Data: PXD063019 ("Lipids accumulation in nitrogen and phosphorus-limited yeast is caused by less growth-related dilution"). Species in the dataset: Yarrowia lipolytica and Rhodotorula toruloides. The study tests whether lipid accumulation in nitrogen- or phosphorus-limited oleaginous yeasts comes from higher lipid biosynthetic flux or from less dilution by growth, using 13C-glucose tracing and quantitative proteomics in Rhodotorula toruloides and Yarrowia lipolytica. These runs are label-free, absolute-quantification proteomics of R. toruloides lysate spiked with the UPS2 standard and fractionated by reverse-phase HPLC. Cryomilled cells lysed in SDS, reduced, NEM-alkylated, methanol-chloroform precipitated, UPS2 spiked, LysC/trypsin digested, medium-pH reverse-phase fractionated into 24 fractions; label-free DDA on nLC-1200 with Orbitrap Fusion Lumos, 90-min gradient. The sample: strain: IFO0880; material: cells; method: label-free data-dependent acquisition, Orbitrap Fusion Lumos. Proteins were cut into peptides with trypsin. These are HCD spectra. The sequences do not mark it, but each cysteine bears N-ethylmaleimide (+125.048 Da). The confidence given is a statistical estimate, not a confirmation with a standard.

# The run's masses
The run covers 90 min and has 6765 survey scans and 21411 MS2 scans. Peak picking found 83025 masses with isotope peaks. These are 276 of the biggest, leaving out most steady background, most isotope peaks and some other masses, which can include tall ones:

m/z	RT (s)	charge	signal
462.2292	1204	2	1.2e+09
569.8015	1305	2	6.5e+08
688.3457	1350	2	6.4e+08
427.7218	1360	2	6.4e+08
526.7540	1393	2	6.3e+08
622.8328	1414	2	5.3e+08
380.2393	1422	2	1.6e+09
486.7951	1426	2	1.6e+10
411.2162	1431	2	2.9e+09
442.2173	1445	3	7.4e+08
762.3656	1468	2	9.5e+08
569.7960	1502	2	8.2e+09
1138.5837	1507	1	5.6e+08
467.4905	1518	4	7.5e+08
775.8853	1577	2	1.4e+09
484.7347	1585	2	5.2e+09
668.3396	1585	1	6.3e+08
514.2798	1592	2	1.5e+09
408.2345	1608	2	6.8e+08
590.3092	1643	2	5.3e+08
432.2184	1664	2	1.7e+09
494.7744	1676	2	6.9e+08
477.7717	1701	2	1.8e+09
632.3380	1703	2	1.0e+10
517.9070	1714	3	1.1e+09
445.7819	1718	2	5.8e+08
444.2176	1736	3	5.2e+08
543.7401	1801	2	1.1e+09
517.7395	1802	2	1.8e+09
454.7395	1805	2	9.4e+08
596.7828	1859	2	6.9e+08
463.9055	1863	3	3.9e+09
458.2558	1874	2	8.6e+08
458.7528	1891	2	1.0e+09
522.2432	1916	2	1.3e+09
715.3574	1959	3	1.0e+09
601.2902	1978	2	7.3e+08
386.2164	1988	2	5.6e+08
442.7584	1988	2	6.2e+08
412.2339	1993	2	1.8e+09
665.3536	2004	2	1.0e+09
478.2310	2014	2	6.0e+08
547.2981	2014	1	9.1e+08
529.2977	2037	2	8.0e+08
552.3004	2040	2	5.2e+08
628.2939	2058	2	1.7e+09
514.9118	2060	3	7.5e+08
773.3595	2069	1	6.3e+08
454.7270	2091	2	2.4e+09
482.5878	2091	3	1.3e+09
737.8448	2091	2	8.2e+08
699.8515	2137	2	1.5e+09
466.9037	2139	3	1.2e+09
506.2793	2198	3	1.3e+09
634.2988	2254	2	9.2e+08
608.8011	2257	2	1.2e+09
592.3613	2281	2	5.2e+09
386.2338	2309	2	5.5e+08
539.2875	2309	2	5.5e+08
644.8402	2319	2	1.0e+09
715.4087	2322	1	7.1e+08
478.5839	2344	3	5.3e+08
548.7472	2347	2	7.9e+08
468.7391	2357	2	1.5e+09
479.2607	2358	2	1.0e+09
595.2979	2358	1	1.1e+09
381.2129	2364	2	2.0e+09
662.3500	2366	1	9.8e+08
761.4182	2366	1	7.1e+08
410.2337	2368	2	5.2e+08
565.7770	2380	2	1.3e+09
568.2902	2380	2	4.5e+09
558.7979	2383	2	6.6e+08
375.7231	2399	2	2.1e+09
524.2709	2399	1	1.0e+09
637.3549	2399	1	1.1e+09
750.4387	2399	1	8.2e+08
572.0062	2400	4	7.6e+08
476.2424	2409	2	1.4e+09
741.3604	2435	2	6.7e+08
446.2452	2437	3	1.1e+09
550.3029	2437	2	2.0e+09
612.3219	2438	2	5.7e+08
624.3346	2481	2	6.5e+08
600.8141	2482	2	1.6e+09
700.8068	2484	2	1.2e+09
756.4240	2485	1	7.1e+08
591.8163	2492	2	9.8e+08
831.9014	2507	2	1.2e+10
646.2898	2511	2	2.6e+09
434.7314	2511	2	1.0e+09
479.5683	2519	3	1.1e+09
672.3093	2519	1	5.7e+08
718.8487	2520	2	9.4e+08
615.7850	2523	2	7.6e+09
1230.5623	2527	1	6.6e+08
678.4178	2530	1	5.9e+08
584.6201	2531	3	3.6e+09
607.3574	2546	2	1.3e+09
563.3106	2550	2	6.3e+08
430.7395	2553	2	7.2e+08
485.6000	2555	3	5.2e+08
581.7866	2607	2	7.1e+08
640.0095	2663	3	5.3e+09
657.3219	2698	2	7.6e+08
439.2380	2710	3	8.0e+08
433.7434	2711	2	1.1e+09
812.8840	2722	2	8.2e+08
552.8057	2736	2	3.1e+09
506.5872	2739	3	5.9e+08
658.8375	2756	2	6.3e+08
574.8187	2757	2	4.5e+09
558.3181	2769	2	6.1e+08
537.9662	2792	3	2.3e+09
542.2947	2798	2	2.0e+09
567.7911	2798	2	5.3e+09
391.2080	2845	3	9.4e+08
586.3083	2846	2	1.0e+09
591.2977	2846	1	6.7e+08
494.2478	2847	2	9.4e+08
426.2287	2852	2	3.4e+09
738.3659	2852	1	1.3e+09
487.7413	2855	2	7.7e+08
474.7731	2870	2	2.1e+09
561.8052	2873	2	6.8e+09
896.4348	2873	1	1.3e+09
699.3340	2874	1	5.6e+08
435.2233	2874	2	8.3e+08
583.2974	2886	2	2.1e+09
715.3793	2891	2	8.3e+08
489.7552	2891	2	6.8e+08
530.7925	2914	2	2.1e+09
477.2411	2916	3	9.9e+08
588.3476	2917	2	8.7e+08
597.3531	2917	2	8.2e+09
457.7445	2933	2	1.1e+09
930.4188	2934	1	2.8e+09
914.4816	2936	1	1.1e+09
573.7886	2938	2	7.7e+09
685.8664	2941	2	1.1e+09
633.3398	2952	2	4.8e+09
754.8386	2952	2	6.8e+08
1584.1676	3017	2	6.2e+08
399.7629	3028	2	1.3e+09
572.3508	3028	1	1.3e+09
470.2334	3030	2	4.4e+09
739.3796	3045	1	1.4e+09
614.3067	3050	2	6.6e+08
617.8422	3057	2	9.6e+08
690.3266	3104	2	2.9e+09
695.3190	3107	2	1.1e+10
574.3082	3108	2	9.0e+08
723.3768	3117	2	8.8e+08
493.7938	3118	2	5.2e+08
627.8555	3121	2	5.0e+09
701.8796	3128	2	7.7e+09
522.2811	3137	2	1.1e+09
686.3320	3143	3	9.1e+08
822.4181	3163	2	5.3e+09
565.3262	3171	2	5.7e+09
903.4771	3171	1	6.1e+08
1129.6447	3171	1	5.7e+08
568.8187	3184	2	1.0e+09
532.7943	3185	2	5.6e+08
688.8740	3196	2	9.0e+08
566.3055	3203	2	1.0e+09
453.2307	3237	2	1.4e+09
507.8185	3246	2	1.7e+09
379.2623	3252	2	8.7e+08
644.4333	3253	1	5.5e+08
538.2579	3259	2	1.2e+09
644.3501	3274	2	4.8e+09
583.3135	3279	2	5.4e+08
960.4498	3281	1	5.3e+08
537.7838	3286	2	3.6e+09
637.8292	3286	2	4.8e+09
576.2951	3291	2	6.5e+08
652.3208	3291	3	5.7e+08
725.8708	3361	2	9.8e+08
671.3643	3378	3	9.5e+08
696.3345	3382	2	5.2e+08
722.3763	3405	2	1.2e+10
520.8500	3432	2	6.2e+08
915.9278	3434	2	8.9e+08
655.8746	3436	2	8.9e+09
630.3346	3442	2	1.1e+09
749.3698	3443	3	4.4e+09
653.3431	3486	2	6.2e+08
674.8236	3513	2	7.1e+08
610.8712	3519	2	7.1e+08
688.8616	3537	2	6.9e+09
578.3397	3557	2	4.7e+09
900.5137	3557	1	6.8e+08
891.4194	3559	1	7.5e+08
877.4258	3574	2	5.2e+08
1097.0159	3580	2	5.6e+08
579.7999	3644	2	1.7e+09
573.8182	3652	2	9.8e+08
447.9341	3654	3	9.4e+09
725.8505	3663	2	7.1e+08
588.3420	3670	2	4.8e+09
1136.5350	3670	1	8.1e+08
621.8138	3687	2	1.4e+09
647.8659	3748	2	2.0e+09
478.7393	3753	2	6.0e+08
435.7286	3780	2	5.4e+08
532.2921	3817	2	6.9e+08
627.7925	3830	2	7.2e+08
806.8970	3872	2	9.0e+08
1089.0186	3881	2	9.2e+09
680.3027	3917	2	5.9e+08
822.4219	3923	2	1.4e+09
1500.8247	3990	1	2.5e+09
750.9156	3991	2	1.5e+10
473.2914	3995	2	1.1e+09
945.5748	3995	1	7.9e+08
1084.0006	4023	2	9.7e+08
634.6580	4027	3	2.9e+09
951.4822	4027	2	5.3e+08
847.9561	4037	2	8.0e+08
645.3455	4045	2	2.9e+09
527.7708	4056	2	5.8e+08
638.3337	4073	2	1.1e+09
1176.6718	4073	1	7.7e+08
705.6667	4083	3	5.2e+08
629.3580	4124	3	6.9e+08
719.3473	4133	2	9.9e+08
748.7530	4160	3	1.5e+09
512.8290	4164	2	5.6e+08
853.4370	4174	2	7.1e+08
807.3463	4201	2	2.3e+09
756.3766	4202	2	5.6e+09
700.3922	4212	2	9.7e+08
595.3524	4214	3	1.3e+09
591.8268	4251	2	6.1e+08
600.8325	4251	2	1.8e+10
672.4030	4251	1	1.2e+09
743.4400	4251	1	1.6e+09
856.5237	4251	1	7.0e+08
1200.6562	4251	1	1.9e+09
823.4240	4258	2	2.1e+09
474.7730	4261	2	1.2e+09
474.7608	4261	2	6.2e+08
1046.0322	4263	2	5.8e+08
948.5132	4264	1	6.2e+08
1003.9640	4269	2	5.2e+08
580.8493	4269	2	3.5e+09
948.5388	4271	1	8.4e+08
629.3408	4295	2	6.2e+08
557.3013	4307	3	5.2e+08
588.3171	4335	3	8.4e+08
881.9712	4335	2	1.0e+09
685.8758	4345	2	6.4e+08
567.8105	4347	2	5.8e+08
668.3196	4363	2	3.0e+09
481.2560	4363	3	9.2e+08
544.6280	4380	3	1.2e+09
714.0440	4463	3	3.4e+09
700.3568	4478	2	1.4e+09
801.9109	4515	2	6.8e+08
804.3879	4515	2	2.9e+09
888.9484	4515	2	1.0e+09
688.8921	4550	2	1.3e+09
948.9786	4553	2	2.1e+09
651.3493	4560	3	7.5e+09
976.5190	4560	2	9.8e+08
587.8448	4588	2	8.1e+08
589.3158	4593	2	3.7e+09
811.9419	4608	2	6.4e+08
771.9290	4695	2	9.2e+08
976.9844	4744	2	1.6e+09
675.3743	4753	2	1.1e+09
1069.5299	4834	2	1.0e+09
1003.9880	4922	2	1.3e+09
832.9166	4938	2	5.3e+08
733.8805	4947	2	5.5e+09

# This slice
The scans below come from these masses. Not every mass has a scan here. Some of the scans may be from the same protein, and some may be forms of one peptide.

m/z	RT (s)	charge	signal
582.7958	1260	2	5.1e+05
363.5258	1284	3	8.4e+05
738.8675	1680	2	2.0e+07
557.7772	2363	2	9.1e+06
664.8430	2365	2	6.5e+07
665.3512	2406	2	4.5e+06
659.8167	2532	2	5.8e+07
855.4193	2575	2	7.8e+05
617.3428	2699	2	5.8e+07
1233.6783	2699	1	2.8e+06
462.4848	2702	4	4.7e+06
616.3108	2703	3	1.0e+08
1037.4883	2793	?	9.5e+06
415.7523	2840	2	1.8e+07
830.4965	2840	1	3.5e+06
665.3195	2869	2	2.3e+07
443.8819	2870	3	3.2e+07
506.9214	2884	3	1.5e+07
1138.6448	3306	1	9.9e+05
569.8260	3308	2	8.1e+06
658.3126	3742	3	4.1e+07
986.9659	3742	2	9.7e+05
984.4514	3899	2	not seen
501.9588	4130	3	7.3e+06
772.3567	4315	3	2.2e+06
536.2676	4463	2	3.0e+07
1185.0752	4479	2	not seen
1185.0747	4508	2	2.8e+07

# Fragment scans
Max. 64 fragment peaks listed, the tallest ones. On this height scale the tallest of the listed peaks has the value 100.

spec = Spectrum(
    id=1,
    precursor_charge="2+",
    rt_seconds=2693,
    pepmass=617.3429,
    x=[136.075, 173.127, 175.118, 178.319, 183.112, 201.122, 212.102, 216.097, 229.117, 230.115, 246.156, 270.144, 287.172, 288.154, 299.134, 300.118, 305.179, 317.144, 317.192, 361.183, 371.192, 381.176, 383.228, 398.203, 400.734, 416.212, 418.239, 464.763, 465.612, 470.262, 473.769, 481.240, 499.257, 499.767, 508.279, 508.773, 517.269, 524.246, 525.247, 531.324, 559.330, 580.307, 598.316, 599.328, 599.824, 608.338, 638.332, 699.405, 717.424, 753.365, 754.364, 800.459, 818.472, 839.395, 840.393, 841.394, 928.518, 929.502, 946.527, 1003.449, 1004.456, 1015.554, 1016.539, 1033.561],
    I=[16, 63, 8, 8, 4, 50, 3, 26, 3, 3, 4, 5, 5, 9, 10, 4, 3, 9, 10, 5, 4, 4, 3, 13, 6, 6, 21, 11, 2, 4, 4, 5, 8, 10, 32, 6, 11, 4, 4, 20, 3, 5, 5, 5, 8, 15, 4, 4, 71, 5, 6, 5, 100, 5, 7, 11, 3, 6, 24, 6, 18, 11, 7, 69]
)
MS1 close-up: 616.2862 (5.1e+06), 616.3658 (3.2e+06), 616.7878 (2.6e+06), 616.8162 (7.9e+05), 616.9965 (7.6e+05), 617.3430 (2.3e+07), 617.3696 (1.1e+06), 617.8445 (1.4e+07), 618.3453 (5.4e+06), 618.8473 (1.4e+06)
First choice: SLSQTVSLTAAR [0.99]
Fragment annotation: 173.127 a2 | 175.118 y1 | 183.112 b2-H2O | 201.122 b2 | 212.102 internal QT-H2O | 216.097 internal SQ | 230.115 internal QT | 246.156 y2 | 270.144 b3-H2O | 288.154 b3 | 299.134 internal SQT-H2O | 317.144 internal SQT | 317.192 y3 | 398.203 b4-H2O | 400.734 y8-H2O²⁺ | 416.212 b4 | 418.239 y4 | 464.763 y9-H2O²⁺ | 473.769 y9²⁺ | 508.279 y10-H2O²⁺ | 508.773 y10-NH3²⁺ | 531.324 y5 | 598.316 b6-H2O | 608.338 precursor-H2O²⁺ | 699.405 y7-H2O | 717.424 y7 | 800.459 y8-H2O | 818.472 y8 | 928.518 y9-H2O | 929.502 y9-NH3 | 946.527 y9 | 1015.554 y10-H2O | 1016.539 y10-NH3 | 1033.561 y10

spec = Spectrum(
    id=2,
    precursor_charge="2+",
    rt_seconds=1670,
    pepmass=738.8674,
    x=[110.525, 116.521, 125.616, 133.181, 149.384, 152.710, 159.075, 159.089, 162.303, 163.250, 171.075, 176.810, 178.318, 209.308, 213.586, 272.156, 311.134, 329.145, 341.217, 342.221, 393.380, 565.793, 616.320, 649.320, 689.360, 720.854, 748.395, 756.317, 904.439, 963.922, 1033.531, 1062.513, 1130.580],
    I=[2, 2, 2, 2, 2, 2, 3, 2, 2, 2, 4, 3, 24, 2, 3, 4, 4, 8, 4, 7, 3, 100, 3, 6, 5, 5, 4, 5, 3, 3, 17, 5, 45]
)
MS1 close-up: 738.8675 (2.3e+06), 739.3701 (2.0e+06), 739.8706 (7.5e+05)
First choice: ASSTPPTSVGSSSVGR [0.90]
Fragment annotation: 159.075 b2 | 329.145 b4-H2O | 565.793 y12²⁺ | 616.320 y13²⁺ | 649.320 y7 | 748.395 y8 | 1033.531 y11 | 1130.580 y12

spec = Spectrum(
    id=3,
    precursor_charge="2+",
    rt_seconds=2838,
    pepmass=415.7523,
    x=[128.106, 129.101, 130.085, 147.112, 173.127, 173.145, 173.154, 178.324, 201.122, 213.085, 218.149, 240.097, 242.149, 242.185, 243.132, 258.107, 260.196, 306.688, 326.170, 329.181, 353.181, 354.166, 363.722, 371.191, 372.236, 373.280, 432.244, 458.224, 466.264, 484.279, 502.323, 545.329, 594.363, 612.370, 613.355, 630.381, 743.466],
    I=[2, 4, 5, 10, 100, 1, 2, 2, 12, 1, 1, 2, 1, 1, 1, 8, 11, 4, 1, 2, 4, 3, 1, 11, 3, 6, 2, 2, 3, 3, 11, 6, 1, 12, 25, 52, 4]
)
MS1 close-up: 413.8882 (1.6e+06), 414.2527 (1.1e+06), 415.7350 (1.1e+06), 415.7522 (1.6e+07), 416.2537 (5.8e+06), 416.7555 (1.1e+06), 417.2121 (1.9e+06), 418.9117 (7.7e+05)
First choice: SLQEILK [0.90]
Fragment annotation: 129.101 y1-H2O | 130.085 y1-NH3 | 147.112 y1 | 173.127 a2 | 201.122 b2 | 240.097 internal QE-H2O | 242.149 internal LQ | 242.185 y2-H2O | 243.132 internal EI | 258.107 internal QE | 260.196 y2 | 306.688 y5-H2O²⁺ | 329.181 b3 | 353.181 internal LQE-H2O | 363.722 y6-NH3²⁺ | 371.191 internal LQE | 372.236 y6²⁺ | 373.280 y3 | 458.224 b4 | 484.279 internal LQEI | 502.323 y4 | 612.370 y5-H2O | 613.355 y5-NH3 | 630.381 y5 | 743.466 y6

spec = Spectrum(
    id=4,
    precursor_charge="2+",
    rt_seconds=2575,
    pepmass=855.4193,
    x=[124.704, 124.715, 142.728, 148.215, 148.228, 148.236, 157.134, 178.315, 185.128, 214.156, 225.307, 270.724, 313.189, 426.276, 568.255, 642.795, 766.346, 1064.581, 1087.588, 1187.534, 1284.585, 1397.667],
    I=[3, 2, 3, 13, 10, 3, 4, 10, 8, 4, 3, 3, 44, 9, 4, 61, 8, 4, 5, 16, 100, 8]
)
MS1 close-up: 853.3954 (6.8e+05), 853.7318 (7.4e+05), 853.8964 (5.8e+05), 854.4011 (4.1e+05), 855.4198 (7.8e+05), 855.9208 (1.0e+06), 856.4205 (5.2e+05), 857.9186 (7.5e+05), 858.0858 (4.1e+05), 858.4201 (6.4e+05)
First choice: ALQLPPQEQADGEGEK [0.90]
Fragment annotation: 157.134 a2 | 185.128 b2 | 313.189 b3 | 426.276 b4 | 642.795 y12²⁺ | 1187.534 y11 | 1284.585 y12 | 1397.667 y13

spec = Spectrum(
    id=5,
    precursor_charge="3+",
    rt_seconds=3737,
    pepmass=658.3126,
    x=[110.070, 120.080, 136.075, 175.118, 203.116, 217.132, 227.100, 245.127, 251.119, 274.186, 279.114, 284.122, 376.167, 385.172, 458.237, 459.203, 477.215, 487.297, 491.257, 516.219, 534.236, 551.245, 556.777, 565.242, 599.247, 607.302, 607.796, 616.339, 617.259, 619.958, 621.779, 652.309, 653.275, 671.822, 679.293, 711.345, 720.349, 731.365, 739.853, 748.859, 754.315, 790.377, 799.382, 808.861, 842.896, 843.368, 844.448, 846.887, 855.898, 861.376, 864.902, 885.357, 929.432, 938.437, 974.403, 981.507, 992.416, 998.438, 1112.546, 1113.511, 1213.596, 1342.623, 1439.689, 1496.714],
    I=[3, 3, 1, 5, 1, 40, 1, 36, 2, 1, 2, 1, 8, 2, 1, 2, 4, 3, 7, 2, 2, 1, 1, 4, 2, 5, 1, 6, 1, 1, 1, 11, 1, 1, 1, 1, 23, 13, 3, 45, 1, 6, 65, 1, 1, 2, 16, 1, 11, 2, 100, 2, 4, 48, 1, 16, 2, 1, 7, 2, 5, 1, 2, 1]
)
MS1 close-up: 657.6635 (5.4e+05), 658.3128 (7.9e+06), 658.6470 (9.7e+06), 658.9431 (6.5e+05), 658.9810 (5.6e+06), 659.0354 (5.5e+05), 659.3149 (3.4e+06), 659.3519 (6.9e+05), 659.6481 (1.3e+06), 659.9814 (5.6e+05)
First choice: PFMTGPETMHLDENVVR [0.99]
Fragment annotation: 110.070 imm(H) | 120.080 imm(F) | 175.118 y1 | 217.132 a2 | 227.100 internal PE | 245.127 b2 | 251.119 internal FM-CO | 274.186 y2 | 279.114 internal FM | 284.122 internal GPE | 376.167 b3 | 385.172 internal TGPE | 459.203 b4-H2O | 477.215 b4 | 487.297 y4 | 491.257 y8²⁺ | 534.236 b5 | 556.777 y9²⁺ | 565.242 b10²⁺ | 607.302 y10²⁺ | 616.339 y5 | 621.779 b11²⁺ | 652.309 precursor-H2O³⁺ | 671.822 y11²⁺ | 679.293 b12²⁺ | 711.345 y12-H2O²⁺ | 720.349 y12²⁺ | 731.365 y6 | 739.853 y13-H2O²⁺ | 748.859 y13²⁺ | 790.377 y14-H2O²⁺ | 799.382 y14²⁺ | 843.368 b8-H2O | 844.448 y7 | 855.898 y15-H2O²⁺ | 861.376 b8 | 864.902 y15²⁺ | 929.432 y16-H2O²⁺ | 938.437 y16²⁺ | 974.403 b9-H2O | 981.507 y8 | 992.416 b9 | 1112.546 y9 | 1213.596 y10 | 1439.689 y12 | 1496.714 y13

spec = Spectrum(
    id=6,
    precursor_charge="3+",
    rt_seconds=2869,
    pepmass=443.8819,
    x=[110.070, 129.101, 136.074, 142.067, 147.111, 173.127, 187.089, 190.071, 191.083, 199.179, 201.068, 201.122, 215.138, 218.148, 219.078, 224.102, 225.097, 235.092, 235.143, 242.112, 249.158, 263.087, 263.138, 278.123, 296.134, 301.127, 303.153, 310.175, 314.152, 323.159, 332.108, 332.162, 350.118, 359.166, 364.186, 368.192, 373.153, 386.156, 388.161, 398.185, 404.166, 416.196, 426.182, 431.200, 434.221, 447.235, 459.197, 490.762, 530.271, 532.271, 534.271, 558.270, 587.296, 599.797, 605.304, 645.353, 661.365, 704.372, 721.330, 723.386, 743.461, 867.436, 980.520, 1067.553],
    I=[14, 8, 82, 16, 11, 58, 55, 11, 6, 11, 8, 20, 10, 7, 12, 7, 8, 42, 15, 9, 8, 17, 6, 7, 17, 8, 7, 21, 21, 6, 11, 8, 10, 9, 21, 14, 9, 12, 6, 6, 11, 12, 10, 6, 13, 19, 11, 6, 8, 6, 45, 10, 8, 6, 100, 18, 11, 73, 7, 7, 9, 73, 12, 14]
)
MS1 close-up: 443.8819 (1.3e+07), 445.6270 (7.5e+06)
First choice: MMSLYVASHYK [0.99]
Fragment annotation: 110.070 imm(H) | 129.101 y1-H2O | 136.074 imm(Y) | 147.111 y1 | 173.127 internal SL-CO | 191.083 internal MS-CO | 201.068 internal MS-H2O | 201.122 internal SL | 219.078 internal MS | 225.097 internal SH | 235.092 a2 | 235.143 internal YV-CO | 263.087 b2 | 263.138 internal YV | 278.123 internal ASH-H2O | 296.134 internal ASH | 301.127 internal HY | 303.153 y5²⁺ | 310.175 y2 | 314.152 internal MSL-H2O | 332.108 b3-H2O | 332.162 internal MSL | 350.118 b3 | 364.186 internal SLY | 388.161 internal SHY | 434.221 y7²⁺ | 447.235 y3 | 459.197 internal ASHY | 490.762 y8²⁺ | 534.271 y4 | 587.296 y5-H2O | 599.797 y10²⁺ | 605.304 y5 | 704.372 y6 | 867.436 y7 | 980.520 y8 | 1067.553 y9

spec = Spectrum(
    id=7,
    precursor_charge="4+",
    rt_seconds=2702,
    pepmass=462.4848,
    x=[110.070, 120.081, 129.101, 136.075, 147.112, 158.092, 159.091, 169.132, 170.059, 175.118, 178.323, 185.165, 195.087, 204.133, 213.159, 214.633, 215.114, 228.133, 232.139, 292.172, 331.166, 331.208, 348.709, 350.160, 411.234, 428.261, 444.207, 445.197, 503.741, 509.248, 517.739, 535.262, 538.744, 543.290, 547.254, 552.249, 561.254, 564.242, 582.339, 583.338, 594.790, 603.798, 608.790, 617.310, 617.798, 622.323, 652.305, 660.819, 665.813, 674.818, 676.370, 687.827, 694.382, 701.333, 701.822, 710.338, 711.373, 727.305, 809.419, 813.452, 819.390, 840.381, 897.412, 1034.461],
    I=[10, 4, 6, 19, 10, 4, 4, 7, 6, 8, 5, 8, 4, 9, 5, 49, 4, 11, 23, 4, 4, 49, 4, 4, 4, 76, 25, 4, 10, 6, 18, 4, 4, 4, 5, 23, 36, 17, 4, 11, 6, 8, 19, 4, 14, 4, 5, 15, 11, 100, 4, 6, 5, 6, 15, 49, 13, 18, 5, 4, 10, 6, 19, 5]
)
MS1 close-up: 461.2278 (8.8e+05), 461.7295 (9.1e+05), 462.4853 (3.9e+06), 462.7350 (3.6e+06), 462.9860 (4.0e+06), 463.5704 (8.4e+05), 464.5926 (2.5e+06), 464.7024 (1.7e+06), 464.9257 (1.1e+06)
First choice: DREYYLGHSLNAPVGR [0.99]
Fragment annotation: 110.070 imm(H) | 136.075 imm(Y) | 158.092 y1-NH3 | 175.118 y1 | 195.087 internal GH | 214.633 y4²⁺ | 215.114 y2-NH3 | 228.133 internal LN | 232.139 y2 | 331.208 y3 | 411.234 y4-NH3 | 428.261 y4 | 517.739 b8²⁺ | 552.249 b9-H2O²⁺ | 561.254 b9²⁺ | 564.242 b4 | 608.790 b10-H2O²⁺ | 617.798 b10²⁺ | 665.813 b11-H2O²⁺ | 674.818 b11²⁺ | 701.333 b12-H2O²⁺ | 701.822 b12-NH3²⁺ | 710.338 b12²⁺ | 727.305 b5 | 813.452 y8 | 840.381 b6 | 897.412 b7 | 1034.461 b8

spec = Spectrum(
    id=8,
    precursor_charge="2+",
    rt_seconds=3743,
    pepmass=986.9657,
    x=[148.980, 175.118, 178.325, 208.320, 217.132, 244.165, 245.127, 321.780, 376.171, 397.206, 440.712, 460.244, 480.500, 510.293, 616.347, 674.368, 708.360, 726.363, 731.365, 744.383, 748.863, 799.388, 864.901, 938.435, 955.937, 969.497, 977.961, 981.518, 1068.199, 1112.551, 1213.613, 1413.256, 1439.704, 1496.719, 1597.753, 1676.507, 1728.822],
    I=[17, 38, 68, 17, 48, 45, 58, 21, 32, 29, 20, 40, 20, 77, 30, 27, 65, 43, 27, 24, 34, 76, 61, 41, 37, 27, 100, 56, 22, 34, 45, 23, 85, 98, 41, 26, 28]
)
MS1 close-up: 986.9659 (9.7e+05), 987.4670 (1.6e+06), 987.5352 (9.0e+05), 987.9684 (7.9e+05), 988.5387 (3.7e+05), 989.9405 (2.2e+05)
The same neutral mass as scan 5, in a different charge state and at about the same time. Shared peaks include scan 5's y9, y10, y12, y13, y13²⁺, y14²⁺, y15²⁺ and y16²⁺.
First choice: PFMTGPETMHLDENVVR [0.99]
Fragment annotation: 175.118 y1 | 217.132 a2 | 245.127 b2 | 376.171 b3 | 616.347 y5 | 731.365 y6 | 748.863 y13²⁺ | 799.388 y14²⁺ | 864.901 y15²⁺ | 938.435 y16²⁺ | 977.961 precursor-H2O²⁺ | 981.518 y8 | 1112.551 y9 | 1213.613 y10 | 1439.704 y12 | 1496.719 y13 | 1597.753 y14 | 1728.822 y15

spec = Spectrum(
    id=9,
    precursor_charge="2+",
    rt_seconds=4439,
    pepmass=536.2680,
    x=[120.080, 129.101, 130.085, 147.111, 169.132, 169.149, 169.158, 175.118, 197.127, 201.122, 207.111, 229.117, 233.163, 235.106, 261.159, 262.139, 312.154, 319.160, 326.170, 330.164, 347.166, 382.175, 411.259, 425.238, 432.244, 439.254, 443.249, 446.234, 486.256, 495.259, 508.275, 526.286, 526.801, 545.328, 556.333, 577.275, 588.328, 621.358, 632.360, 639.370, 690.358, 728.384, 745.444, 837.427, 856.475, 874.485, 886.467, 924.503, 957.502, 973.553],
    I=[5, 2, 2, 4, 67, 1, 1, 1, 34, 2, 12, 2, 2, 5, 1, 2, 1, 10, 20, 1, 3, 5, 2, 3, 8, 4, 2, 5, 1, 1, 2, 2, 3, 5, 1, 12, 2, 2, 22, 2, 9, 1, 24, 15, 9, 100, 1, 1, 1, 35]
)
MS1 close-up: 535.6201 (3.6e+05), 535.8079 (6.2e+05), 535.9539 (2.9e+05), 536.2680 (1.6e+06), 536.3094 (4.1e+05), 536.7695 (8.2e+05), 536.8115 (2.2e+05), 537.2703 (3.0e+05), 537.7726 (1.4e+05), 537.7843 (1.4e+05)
First choice: SFFLMVGDR [0.99]
Fragment annotation: 120.080 imm(F) | 175.118 y1 | 207.111 a2 | 235.106 b2 | 347.166 y3 | 382.175 b3 | 446.234 y4 | 495.259 b4 | 577.275 y5 | 690.358 y6 | 837.427 y7

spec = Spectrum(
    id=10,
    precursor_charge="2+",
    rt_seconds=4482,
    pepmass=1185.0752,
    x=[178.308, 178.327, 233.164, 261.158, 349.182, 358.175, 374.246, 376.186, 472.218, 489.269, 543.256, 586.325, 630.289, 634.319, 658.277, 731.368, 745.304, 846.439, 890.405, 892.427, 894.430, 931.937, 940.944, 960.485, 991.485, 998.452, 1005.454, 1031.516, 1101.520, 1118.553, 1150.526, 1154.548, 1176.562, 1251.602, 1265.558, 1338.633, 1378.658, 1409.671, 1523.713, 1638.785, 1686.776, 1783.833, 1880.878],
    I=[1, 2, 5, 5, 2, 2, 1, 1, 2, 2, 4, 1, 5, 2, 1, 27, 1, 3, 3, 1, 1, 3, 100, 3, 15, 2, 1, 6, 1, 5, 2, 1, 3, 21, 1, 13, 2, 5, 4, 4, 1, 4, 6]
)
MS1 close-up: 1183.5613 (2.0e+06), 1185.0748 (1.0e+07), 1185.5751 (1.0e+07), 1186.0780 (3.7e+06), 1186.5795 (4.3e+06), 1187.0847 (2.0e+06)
First choice: LFLDPPYNASPYPYPPSTSSR [0.99]
Fragment annotation: 233.164 a2 | 261.158 b2 | 349.182 y3 | 358.175 internal PPY | 374.246 b3 | 376.186 internal FLD | 472.218 internal PPYN | 489.269 b4 | 543.256 internal PPYNA | 586.325 b5 | 630.289 internal PPYNAS | 634.319 y6 | 731.368 y7 | 846.439 b7 | 892.427 y16²⁺ | 894.430 y8 | 931.937 y17-H2O²⁺ | 940.944 y17²⁺ | 960.485 b8 | 991.485 y9 | 998.452 y18²⁺ | 1031.516 b9 | 1101.520 b10-NH3 | 1118.553 b10 | 1154.548 y10 | 1176.562 precursor-NH3²⁺ | 1251.602 y11 | 1338.633 y12 | 1378.658 b12 | 1409.671 y13 | 1523.713 y14 | 1638.785 b14 | 1686.776 y15 | 1783.833 y16 | 1880.878 y17

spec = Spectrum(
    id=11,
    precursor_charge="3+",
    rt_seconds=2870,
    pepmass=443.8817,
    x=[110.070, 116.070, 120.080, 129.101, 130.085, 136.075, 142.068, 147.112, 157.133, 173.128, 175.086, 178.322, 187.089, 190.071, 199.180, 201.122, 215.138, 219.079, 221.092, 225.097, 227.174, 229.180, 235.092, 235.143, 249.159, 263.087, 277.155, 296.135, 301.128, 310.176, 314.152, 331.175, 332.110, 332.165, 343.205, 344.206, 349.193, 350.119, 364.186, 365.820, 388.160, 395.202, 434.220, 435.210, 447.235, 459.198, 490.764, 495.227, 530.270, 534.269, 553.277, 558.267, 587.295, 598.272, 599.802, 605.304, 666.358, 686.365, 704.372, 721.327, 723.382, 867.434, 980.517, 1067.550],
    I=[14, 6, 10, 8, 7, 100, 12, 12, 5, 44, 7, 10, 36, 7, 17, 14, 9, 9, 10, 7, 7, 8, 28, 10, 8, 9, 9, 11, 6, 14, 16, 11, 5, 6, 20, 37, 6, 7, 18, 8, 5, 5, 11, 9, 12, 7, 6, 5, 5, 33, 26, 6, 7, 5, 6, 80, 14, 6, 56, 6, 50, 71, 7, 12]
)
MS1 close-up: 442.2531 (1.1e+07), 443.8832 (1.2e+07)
Same precursor as scan 6 and at about the same time. The peaks in common include that scan's y5, y6, y7, y7²⁺, y8, y8²⁺, y9 and y10²⁺.
First choice: MMSLYVASHYK [0.99]
Fragment annotation: 110.070 imm(H) | 129.101 y1-H2O | 130.085 y1-NH3 | 136.075 imm(Y) | 147.112 y1 | 173.128 internal SL-CO | 201.122 internal SL | 219.079 internal MS | 225.097 internal SH | 235.092 a2 | 249.159 internal LY-CO | 263.087 b2 | 277.155 internal LY | 296.135 internal ASH | 301.128 internal HY | 310.176 y2 | 314.152 internal MSL-H2O | 332.110 b3-H2O | 332.165 internal MSL | 350.119 b3 | 364.186 internal SLY | 388.160 internal SHY | 395.202 internal VASH | 434.220 y7²⁺ | 447.235 y3 | 459.198 internal ASHY | 490.764 y8²⁺ | 495.227 internal MSLY | 534.269 y4 | 587.295 y5-H2O | 599.802 y10²⁺ | 605.304 y5 | 686.365 y6-H2O | 704.372 y6 | 867.434 y7 | 980.517 y8 | 1067.550 y9

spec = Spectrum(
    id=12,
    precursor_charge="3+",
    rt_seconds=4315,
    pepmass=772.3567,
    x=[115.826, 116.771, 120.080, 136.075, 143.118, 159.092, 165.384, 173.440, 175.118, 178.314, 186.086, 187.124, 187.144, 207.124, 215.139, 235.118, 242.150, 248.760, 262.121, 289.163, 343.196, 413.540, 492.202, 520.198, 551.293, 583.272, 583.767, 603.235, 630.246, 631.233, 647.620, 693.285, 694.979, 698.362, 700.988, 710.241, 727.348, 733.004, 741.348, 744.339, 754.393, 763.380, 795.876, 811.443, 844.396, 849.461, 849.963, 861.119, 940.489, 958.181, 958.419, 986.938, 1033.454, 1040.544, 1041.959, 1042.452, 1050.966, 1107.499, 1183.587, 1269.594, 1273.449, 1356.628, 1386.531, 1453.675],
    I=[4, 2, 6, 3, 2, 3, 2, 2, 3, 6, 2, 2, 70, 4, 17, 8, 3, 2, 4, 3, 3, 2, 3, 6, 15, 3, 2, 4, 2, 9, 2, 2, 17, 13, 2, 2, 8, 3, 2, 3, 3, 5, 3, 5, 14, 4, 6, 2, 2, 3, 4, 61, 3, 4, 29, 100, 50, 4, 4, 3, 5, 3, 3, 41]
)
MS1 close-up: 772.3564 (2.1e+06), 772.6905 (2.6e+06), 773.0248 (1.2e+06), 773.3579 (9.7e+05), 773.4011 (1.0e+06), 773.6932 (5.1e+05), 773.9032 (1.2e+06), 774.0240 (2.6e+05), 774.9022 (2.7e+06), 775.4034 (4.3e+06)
First choice: TLQGCPHPSTCELFYVNR [0.99]
Fragment annotation: 120.080 imm(F) | 136.075 imm(Y) | 175.118 y1 | 186.086 internal QG | 187.144 a2 | 207.124 internal PH-CO | 215.139 b2 | 235.118 internal PH | 242.150 internal LQ | 289.163 y2 | 343.196 b3 | 520.198 internal GCPH | 551.293 y4 | 698.362 y5 | 727.348 y11²⁺ | 795.876 y12²⁺ | 811.443 y6 | 844.396 y13²⁺ | 940.489 y7 | 958.419 y14²⁺ | 986.938 y15²⁺ | 1041.959 y16-H2O²⁺ | 1042.452 y16-NH3²⁺ | 1050.966 y16²⁺ | 1107.499 y17²⁺ | 1269.594 y9 | 1356.628 y10 | 1453.675 y11

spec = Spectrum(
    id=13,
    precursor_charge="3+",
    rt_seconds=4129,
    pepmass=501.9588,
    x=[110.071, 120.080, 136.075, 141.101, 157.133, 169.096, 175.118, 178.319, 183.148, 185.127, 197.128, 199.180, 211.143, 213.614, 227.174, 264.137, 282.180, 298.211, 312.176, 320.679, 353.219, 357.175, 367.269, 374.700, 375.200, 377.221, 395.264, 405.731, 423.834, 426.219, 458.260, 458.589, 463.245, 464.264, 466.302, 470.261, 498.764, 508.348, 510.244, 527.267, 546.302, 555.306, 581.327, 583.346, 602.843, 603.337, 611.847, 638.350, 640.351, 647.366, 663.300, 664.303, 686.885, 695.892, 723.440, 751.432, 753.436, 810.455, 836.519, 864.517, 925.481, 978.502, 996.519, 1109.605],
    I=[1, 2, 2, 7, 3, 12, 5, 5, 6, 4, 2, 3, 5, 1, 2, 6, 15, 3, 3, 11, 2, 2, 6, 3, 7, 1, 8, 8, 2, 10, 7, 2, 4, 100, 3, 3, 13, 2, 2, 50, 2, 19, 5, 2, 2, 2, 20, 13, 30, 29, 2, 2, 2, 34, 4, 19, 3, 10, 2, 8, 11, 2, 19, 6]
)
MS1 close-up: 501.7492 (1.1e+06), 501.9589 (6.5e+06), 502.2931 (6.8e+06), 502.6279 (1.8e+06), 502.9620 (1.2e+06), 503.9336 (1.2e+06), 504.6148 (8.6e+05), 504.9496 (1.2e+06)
First choice: IPALIAN[Deamidated]GLITNHR [0.99]
Fragment annotation: 110.071 imm(H) | 141.101 internal PA-CO | 157.133 internal AL-CO | 169.096 internal PA | 175.118 y1 | 183.148 a2 | 185.127 internal AL | 199.180 internal LI-CO | 211.143 b2 | 213.614 y3²⁺ | 227.174 internal LI | 264.137 y4²⁺ | 282.180 b3 | 298.211 internal ALI | 312.176 y2 | 320.679 y5²⁺ | 357.175 internal IAN[Deamidated]G | 367.269 a4 | 377.221 y6²⁺ | 395.264 b4 | 405.731 y7²⁺ | 426.219 y3 | 463.245 y8²⁺ | 464.264 y13³⁺ | 466.302 internal PALIA | 498.764 y9²⁺ | 508.348 b5 | 510.244 y4-NH3 | 527.267 y4 | 546.302 y10-H2O²⁺ | 555.306 y10²⁺ | 581.327 internal PALIAN[Deamidated] | 602.843 y11-H2O²⁺ | 603.337 y11-NH3²⁺ | 611.847 y11²⁺ | 640.351 y5 | 647.366 y12²⁺ | 686.885 y13-H2O²⁺ | 695.892 y13²⁺ | 723.440 a8 | 751.432 b8 | 753.436 y6 | 810.455 y7 | 836.519 a9 | 864.517 b9 | 925.481 y8 | 978.502 y9-H2O | 996.519 y9 | 1109.605 y10

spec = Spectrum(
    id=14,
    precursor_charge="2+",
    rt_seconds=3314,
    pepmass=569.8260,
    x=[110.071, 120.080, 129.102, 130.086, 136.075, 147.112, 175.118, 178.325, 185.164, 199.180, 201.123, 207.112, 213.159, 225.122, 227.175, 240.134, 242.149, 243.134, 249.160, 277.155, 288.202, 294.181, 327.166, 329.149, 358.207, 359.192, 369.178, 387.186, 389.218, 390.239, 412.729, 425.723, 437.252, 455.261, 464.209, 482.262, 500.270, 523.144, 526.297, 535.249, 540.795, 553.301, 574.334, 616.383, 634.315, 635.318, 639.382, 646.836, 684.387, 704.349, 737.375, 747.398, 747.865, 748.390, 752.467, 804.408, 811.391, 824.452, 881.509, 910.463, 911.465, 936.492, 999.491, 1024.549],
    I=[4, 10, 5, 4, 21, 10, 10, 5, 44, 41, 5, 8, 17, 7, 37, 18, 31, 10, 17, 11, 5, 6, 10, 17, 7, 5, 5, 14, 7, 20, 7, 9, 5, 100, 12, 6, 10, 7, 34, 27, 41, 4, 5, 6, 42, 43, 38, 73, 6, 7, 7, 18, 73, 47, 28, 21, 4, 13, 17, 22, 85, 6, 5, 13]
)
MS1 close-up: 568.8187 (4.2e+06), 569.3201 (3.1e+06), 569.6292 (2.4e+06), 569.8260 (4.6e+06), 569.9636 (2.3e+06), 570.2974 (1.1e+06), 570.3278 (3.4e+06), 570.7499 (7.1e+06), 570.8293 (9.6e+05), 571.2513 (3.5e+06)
First choice: GSLEILAPPNK [0.99]
Fragment annotation: 129.102 y1-H2O | 130.086 y1-NH3 | 147.112 y1 | 240.134 b3-H2O | 358.207 y3 | 359.192 a4 | 369.178 b4-H2O | 387.186 b4 | 437.252 y4-H2O | 455.261 y4 | 482.262 b5-H2O | 500.270 b5 | 526.297 y5 | 639.382 y6 | 684.387 b7 | 752.467 y7 | 881.509 y8

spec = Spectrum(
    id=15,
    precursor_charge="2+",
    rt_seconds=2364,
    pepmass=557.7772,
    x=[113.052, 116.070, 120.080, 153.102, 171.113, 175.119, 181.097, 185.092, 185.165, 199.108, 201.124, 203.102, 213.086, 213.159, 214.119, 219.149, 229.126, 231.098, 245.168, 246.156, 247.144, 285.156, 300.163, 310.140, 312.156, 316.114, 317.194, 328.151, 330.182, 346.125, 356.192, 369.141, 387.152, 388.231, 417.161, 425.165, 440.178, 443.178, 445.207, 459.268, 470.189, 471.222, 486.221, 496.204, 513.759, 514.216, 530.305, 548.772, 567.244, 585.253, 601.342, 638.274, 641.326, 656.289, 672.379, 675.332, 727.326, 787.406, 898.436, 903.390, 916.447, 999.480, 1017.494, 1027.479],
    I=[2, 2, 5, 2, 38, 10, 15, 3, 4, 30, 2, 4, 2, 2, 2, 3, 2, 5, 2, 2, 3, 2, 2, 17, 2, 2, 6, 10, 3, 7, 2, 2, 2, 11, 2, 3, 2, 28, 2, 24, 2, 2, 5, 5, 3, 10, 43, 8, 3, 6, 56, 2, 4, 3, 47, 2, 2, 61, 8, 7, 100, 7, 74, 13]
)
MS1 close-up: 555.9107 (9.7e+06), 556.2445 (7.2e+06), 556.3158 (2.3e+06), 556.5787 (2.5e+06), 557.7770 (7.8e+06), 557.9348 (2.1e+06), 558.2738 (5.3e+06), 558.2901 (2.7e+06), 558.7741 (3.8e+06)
First choice: PTEDAAAAAAAR [0.99]
Fragment annotation: 171.113 a2 | 175.119 y1 | 181.097 b2-H2O | 199.108 b2 | 203.102 internal TE-CO | 213.086 internal TE-H2O | 214.119 internal AAA | 231.098 internal TE | 246.156 y2 | 285.156 internal AAAA | 310.140 b3-H2O | 316.114 internal EDA | 317.194 y3 | 328.151 b3 | 346.125 internal TED | 387.152 internal EDAA | 388.231 y4 | 417.161 internal TEDA | 425.165 b4-H2O | 443.178 b4 | 459.268 y5 | 486.221 a5 | 496.204 b5-H2O | 514.216 b5 | 530.305 y6 | 548.772 precursor-H2O²⁺ | 567.244 b6-H2O | 585.253 b6 | 601.342 y7 | 638.274 b7-H2O | 656.289 b7 | 672.379 y8 | 727.326 b8 | 787.406 y9 | 898.436 y10-H2O | 916.447 y10 | 999.480 y11-H2O | 1017.494 y11

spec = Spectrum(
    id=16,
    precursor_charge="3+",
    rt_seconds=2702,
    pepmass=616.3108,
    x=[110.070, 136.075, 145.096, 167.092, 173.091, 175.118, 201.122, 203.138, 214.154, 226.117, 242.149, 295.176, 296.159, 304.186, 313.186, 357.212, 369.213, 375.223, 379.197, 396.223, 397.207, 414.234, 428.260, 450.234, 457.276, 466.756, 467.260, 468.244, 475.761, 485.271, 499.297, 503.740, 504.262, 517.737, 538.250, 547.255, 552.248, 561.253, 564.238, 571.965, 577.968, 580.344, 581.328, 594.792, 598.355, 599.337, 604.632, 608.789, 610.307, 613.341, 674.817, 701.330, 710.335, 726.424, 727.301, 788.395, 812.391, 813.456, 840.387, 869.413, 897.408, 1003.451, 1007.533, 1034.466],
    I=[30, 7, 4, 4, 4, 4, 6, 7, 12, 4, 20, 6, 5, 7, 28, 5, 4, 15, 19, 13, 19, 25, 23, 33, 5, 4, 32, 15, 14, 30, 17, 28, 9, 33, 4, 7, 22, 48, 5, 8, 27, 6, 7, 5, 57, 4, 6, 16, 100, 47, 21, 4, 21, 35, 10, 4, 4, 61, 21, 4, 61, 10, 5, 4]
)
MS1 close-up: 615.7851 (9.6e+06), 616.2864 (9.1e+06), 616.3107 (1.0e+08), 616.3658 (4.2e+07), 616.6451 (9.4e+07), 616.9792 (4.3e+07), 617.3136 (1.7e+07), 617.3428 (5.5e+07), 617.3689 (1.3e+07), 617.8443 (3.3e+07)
Same neutral mass as scan 7, at another charge and at about the same time. Recurring here: that scan's b8, b8²⁺, b9²⁺, b11²⁺, b12²⁺, y1, y4 and y8.
First choice: DREYYLGHSLNAPVGR [0.99]
Fragment annotation: 110.070 imm(H) | 136.075 imm(Y) | 175.118 y1 | 201.122 internal SL | 396.223 internal LNAP | 428.260 y4 | 466.756 y9-H2O²⁺ | 475.761 y9²⁺ | 499.297 y5 | 517.737 b8²⁺ | 552.248 b9-H2O²⁺ | 561.253 b9²⁺ | 564.238 b4 | 577.968 y15³⁺ | 608.789 b10-H2O²⁺ | 610.307 precursor-H2O³⁺ | 613.341 y6 | 674.817 b11²⁺ | 701.330 b12-H2O²⁺ | 710.335 b12²⁺ | 726.424 y7 | 727.301 b5 | 788.395 y14²⁺ | 812.391 a6 | 813.456 y8 | 840.387 b6 | 869.413 a7 | 897.408 b7 | 1007.533 y10 | 1034.466 b8

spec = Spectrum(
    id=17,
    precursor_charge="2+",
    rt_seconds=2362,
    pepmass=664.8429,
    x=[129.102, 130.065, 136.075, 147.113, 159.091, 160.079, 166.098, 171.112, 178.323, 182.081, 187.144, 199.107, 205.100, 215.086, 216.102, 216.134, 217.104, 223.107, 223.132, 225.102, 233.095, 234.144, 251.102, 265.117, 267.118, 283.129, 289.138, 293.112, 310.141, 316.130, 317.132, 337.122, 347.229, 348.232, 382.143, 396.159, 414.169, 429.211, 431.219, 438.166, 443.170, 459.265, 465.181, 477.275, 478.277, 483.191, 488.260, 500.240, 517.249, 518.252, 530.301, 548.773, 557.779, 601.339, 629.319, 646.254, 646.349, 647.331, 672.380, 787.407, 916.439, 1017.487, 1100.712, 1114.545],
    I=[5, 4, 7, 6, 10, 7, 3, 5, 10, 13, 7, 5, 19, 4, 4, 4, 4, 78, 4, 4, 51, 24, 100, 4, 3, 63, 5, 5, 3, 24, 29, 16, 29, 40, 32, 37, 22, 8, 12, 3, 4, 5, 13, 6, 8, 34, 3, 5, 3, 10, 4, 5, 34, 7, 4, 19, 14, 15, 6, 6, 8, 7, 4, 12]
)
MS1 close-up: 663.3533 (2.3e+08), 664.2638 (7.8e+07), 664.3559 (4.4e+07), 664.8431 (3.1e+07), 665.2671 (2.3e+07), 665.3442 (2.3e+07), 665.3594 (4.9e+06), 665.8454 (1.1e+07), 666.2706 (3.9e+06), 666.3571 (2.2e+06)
Relative to scan 15, this peptide measures about 214.13 Da heavier. The two peak together, so the shorter may have broken off the longer in the ion source. The peaks in common include scan 15's y5, y6, y7, y8, y9, y10 and y11.
First choice: TLPTEDAAAAAAAR [0.90]
Fragment annotation: 187.144 a2 | 459.265 y5 | 500.240 y11-H2O²⁺ | 530.301 y6 | 548.773 y12-H2O²⁺ | 557.779 y12²⁺ | 601.339 y7 | 672.380 y8 | 787.407 y9 | 916.439 y10 | 1017.487 y11 | 1114.545 y12

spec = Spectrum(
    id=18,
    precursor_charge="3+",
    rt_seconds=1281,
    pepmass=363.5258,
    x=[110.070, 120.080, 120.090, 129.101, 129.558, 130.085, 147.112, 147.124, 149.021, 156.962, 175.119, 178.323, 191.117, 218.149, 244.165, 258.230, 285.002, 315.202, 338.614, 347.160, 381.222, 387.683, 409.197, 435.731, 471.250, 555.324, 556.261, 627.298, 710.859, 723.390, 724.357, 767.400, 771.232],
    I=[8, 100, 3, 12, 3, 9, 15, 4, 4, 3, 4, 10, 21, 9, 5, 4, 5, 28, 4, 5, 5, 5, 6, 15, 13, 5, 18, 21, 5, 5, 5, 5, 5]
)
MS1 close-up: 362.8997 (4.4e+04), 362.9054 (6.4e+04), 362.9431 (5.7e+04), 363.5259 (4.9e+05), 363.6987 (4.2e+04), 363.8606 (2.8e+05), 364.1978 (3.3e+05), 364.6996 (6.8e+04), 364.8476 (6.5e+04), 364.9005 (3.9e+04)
First choice: FAFHRDPAK [0.99]
Fragment annotation: 110.070 imm(H) | 120.080 imm(F) | 129.101 y1-H2O | 130.085 y1-NH3 | 147.112 y1 | 191.117 a2 | 218.149 y2 | 315.202 y3 | 387.683 b6²⁺ | 435.731 y7²⁺ | 471.250 y8²⁺ | 556.261 internal FHRD | 723.390 y6

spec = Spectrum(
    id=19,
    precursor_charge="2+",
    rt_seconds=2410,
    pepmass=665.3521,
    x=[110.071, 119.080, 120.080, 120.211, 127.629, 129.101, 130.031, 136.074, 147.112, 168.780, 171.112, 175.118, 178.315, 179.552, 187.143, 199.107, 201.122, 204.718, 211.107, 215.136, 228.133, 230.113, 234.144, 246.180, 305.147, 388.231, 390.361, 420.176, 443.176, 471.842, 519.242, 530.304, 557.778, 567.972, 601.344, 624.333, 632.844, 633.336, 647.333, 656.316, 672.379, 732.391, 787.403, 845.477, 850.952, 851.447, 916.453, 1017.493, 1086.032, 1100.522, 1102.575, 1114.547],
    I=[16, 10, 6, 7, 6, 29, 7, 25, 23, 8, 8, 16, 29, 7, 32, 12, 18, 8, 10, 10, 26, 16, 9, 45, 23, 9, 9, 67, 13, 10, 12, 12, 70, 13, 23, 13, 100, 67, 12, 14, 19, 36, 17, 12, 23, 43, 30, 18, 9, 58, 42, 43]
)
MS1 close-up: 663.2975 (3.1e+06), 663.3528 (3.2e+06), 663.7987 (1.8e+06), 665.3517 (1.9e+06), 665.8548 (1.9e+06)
First choice: TLPTEDAAAAAAAR as its M+1 isotope [0.90]
Fragment annotation: 175.118 y1 | 187.143 a2 | 215.136 b2 | 388.231 y4 | 443.176 internal PTED | 530.304 y6 | 557.778 y12²⁺ | 601.344 y7 | 672.379 y8 | 787.403 y9 | 916.453 y10 | 1017.493 y11 | 1114.547 y12

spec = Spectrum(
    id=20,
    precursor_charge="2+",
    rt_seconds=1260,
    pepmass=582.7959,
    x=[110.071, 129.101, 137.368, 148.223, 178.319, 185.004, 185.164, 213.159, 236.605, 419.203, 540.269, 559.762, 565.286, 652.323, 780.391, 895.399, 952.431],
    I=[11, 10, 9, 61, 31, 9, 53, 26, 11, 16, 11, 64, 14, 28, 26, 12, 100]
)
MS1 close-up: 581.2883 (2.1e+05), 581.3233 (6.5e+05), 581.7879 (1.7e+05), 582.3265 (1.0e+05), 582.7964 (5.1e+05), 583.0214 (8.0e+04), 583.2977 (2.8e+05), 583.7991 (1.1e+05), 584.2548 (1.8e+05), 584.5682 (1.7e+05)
First choice: VLGDGASTTTSR [0.90]
Fragment annotation: 185.164 a2 | 213.159 b2 | 565.286 y5 | 652.323 y6 | 780.391 y8 | 895.399 y9 | 952.431 y10

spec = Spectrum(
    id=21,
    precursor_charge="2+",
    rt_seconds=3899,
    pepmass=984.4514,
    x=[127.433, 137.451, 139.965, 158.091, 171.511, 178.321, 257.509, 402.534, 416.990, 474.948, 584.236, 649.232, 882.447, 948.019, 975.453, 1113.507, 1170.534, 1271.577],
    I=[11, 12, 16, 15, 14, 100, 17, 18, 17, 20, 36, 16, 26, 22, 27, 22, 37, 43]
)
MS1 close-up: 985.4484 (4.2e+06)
First choice: [Gln->pyro-Glu]-QTQNELTGEHSCIMIR [0.90]
Fragment annotation: 158.091 y1-NH3 | 584.236 b5 | 975.453 precursor-H2O²⁺ | 1113.507 y8 | 1170.534 y9 | 1271.577 y10

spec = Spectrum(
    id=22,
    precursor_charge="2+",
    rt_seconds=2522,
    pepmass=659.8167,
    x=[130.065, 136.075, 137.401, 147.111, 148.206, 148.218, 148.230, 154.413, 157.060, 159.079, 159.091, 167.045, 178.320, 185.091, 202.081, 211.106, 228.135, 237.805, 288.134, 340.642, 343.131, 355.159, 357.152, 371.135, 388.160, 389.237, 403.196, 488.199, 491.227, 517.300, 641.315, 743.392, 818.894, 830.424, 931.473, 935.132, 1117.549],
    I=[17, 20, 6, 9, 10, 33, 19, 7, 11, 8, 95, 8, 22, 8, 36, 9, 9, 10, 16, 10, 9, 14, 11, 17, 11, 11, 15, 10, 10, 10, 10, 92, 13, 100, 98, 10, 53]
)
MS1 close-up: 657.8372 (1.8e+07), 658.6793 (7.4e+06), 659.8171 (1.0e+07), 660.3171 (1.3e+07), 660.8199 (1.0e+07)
First choice: SNWTSPEQLEK [0.99]
Fragment annotation: 147.111 y1 | 159.091 imm(W) | 185.091 internal SP | 202.081 b2 | 288.134 internal WT | 355.159 internal PEQ | 371.135 b3-NH3 | 388.160 b3 | 389.237 y3 | 517.300 y4 | 743.392 y6 | 830.424 y7 | 931.473 y8 | 1117.549 y9

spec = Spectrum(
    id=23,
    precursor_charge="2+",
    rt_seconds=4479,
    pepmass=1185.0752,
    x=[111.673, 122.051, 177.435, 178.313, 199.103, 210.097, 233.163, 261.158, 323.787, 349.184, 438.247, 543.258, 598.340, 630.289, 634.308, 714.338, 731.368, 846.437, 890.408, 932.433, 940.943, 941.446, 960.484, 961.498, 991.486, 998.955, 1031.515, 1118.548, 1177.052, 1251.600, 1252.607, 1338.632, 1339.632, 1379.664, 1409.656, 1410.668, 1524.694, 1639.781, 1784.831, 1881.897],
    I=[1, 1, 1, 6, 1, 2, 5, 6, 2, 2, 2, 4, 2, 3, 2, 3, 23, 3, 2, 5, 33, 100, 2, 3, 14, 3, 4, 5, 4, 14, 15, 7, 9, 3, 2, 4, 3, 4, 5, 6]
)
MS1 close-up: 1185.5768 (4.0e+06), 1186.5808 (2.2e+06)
Same precursor as scan 10 and at about the same time. Recurring here: scan 10's y3, y6, y7, y9, y11, y12, y13 and y17²⁺.
First choice: LFLDPPYNASPYPYPPSTSSR [0.99]
Fragment annotation: 233.163 a2 | 261.158 b2 | 349.184 y3 | 543.258 internal PPYNA | 630.289 internal PPYNAS | 634.308 y6 | 714.338 y7-NH3 | 731.368 y7 | 846.437 b7 | 932.433 y17-NH3²⁺ | 940.943 y17²⁺ | 960.484 b8 | 991.486 y9 | 1031.515 b9 | 1118.548 b10 | 1251.600 y11 | 1252.607 y11 M+1 | 1338.632 y12 | 1339.632 y12 M+1 | 1409.656 y13

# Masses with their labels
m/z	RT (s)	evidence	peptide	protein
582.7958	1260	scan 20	VLGDGASTTTSR	Uncharacterized protein (A0A0K3CFG6)
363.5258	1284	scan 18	FAFHRDPAK	VLRF1 domain-containing protein (A0A0K3CQB2)
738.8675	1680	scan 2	ASSTPPTSVGSSSVGR	Uncharacterized protein (A0A0K3CFG6)
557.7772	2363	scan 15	PTEDAAAAAAAR	RNA cytidine acetyltransferase (A0A0K3CQU4)
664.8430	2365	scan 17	TLPTEDAAAAAAAR	RNA cytidine acetyltransferase (A0A0K3CQU4)
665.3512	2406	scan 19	TLPTEDAAAAAAAR as its M+1 isotope	RNA cytidine acetyltransferase (A0A0K3CQU4)
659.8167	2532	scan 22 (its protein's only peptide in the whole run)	SNWTSPEQLEK	SRR1-like domain-containing protein (A0A0K3CFV1) (rests on one peptide)
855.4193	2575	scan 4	ALQLPPQEQADGEGEK	VLRF1 domain-containing protein (A0A0K3CQB2)
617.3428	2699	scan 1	SLSQTVSLTAAR	RNA cytidine acetyltransferase (A0A0K3CQU4)
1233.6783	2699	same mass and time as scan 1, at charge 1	SLSQTVSLTAAR	RNA cytidine acetyltransferase (A0A0K3CQU4)
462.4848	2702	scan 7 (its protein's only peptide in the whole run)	DREYYLGHSLNAPVGR	Kinase phosphorylation domain protein (A0A511KB56) (rests on one peptide)
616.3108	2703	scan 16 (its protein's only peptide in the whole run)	DREYYLGHSLNAPVGR	Kinase phosphorylation domain protein (A0A511KB56) (rests on one peptide)
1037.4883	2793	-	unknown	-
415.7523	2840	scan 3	SLQEILK	RNA cytidine acetyltransferase (A0A0K3CQU4)
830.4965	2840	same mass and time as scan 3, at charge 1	SLQEILK	RNA cytidine acetyltransferase (A0A0K3CQU4)
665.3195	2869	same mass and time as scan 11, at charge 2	MMSLYVASHYK	RNA cytidine acetyltransferase (A0A0K3CQU4)
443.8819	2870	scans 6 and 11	MMSLYVASHYK	RNA cytidine acetyltransferase (A0A0K3CQU4)
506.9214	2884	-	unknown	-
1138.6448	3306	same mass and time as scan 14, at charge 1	GSLEILAPPNK	Uncharacterized protein (A0A0K3CFG6)
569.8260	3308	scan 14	GSLEILAPPNK	Uncharacterized protein (A0A0K3CFG6)
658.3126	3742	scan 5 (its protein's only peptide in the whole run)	PFMTGPETMHLDENVVR	BY PROTMAP: gi|342319412|gb|EGU11361.1| Glycosyltransferase family 69 protein [Rhodotorula glutinis ATCC 204091] (A0A0K3CIE2) (rests on one peptide)
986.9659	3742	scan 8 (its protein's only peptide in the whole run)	PFMTGPETMHLDENVVR	BY PROTMAP: gi|342319412|gb|EGU11361.1| Glycosyltransferase family 69 protein [Rhodotorula glutinis ATCC 204091] (A0A0K3CIE2) (rests on one peptide)
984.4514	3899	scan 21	[Gln->pyro-Glu]-QTQNELTGEHSCIMIR	RNA cytidine acetyltransferase (A0A0K3CQU4)
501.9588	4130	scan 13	IPALIAN[Deamidated]GLITNHR	RNA cytidine acetyltransferase (A0A0K3CQU4)
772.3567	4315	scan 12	TLQGCPHPSTCELFYVNR	RNA cytidine acetyltransferase (A0A0K3CQU4)
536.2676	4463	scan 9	SFFLMVGDR	RNA cytidine acetyltransferase (A0A0K3CQU4)
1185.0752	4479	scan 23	LFLDPPYNASPYPYPPSTSSR	VLRF1 domain-containing protein (A0A0K3CQB2)
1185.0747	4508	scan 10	LFLDPPYNASPYPYPPSTSSR	VLRF1 domain-containing protein (A0A0K3CQB2)

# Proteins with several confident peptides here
- Scans 1, 3, 6, 9, 11, 12, 13, 15, 17, 19 and 21: 9 peptides of RNA cytidine acetyltransferase (FGENESH: predicted gene_15.219, A0A0K3CQU4). These scans cover residues 17-39, 305-316, 536-553, 570-580, 781-796, 953-959 and 965-978 of its 1103 residues.
- Scans 2, 14 and 20: 3 peptides of Uncharacterized protein (FGENESH: predicted gene_6.70, A0A0K3CFG6). These scans cover residues 140-155, 690-701 and 925-935 of its 1165 residues.
- Scans 4, 10, 18 and 23: 3 peptides of VLRF1 domain-containing protein (FGENESH: predicted gene_16.80, A0A0K3CQB2). These scans cover residues 230-245, 530-550 and 567-575 of its 694 residues.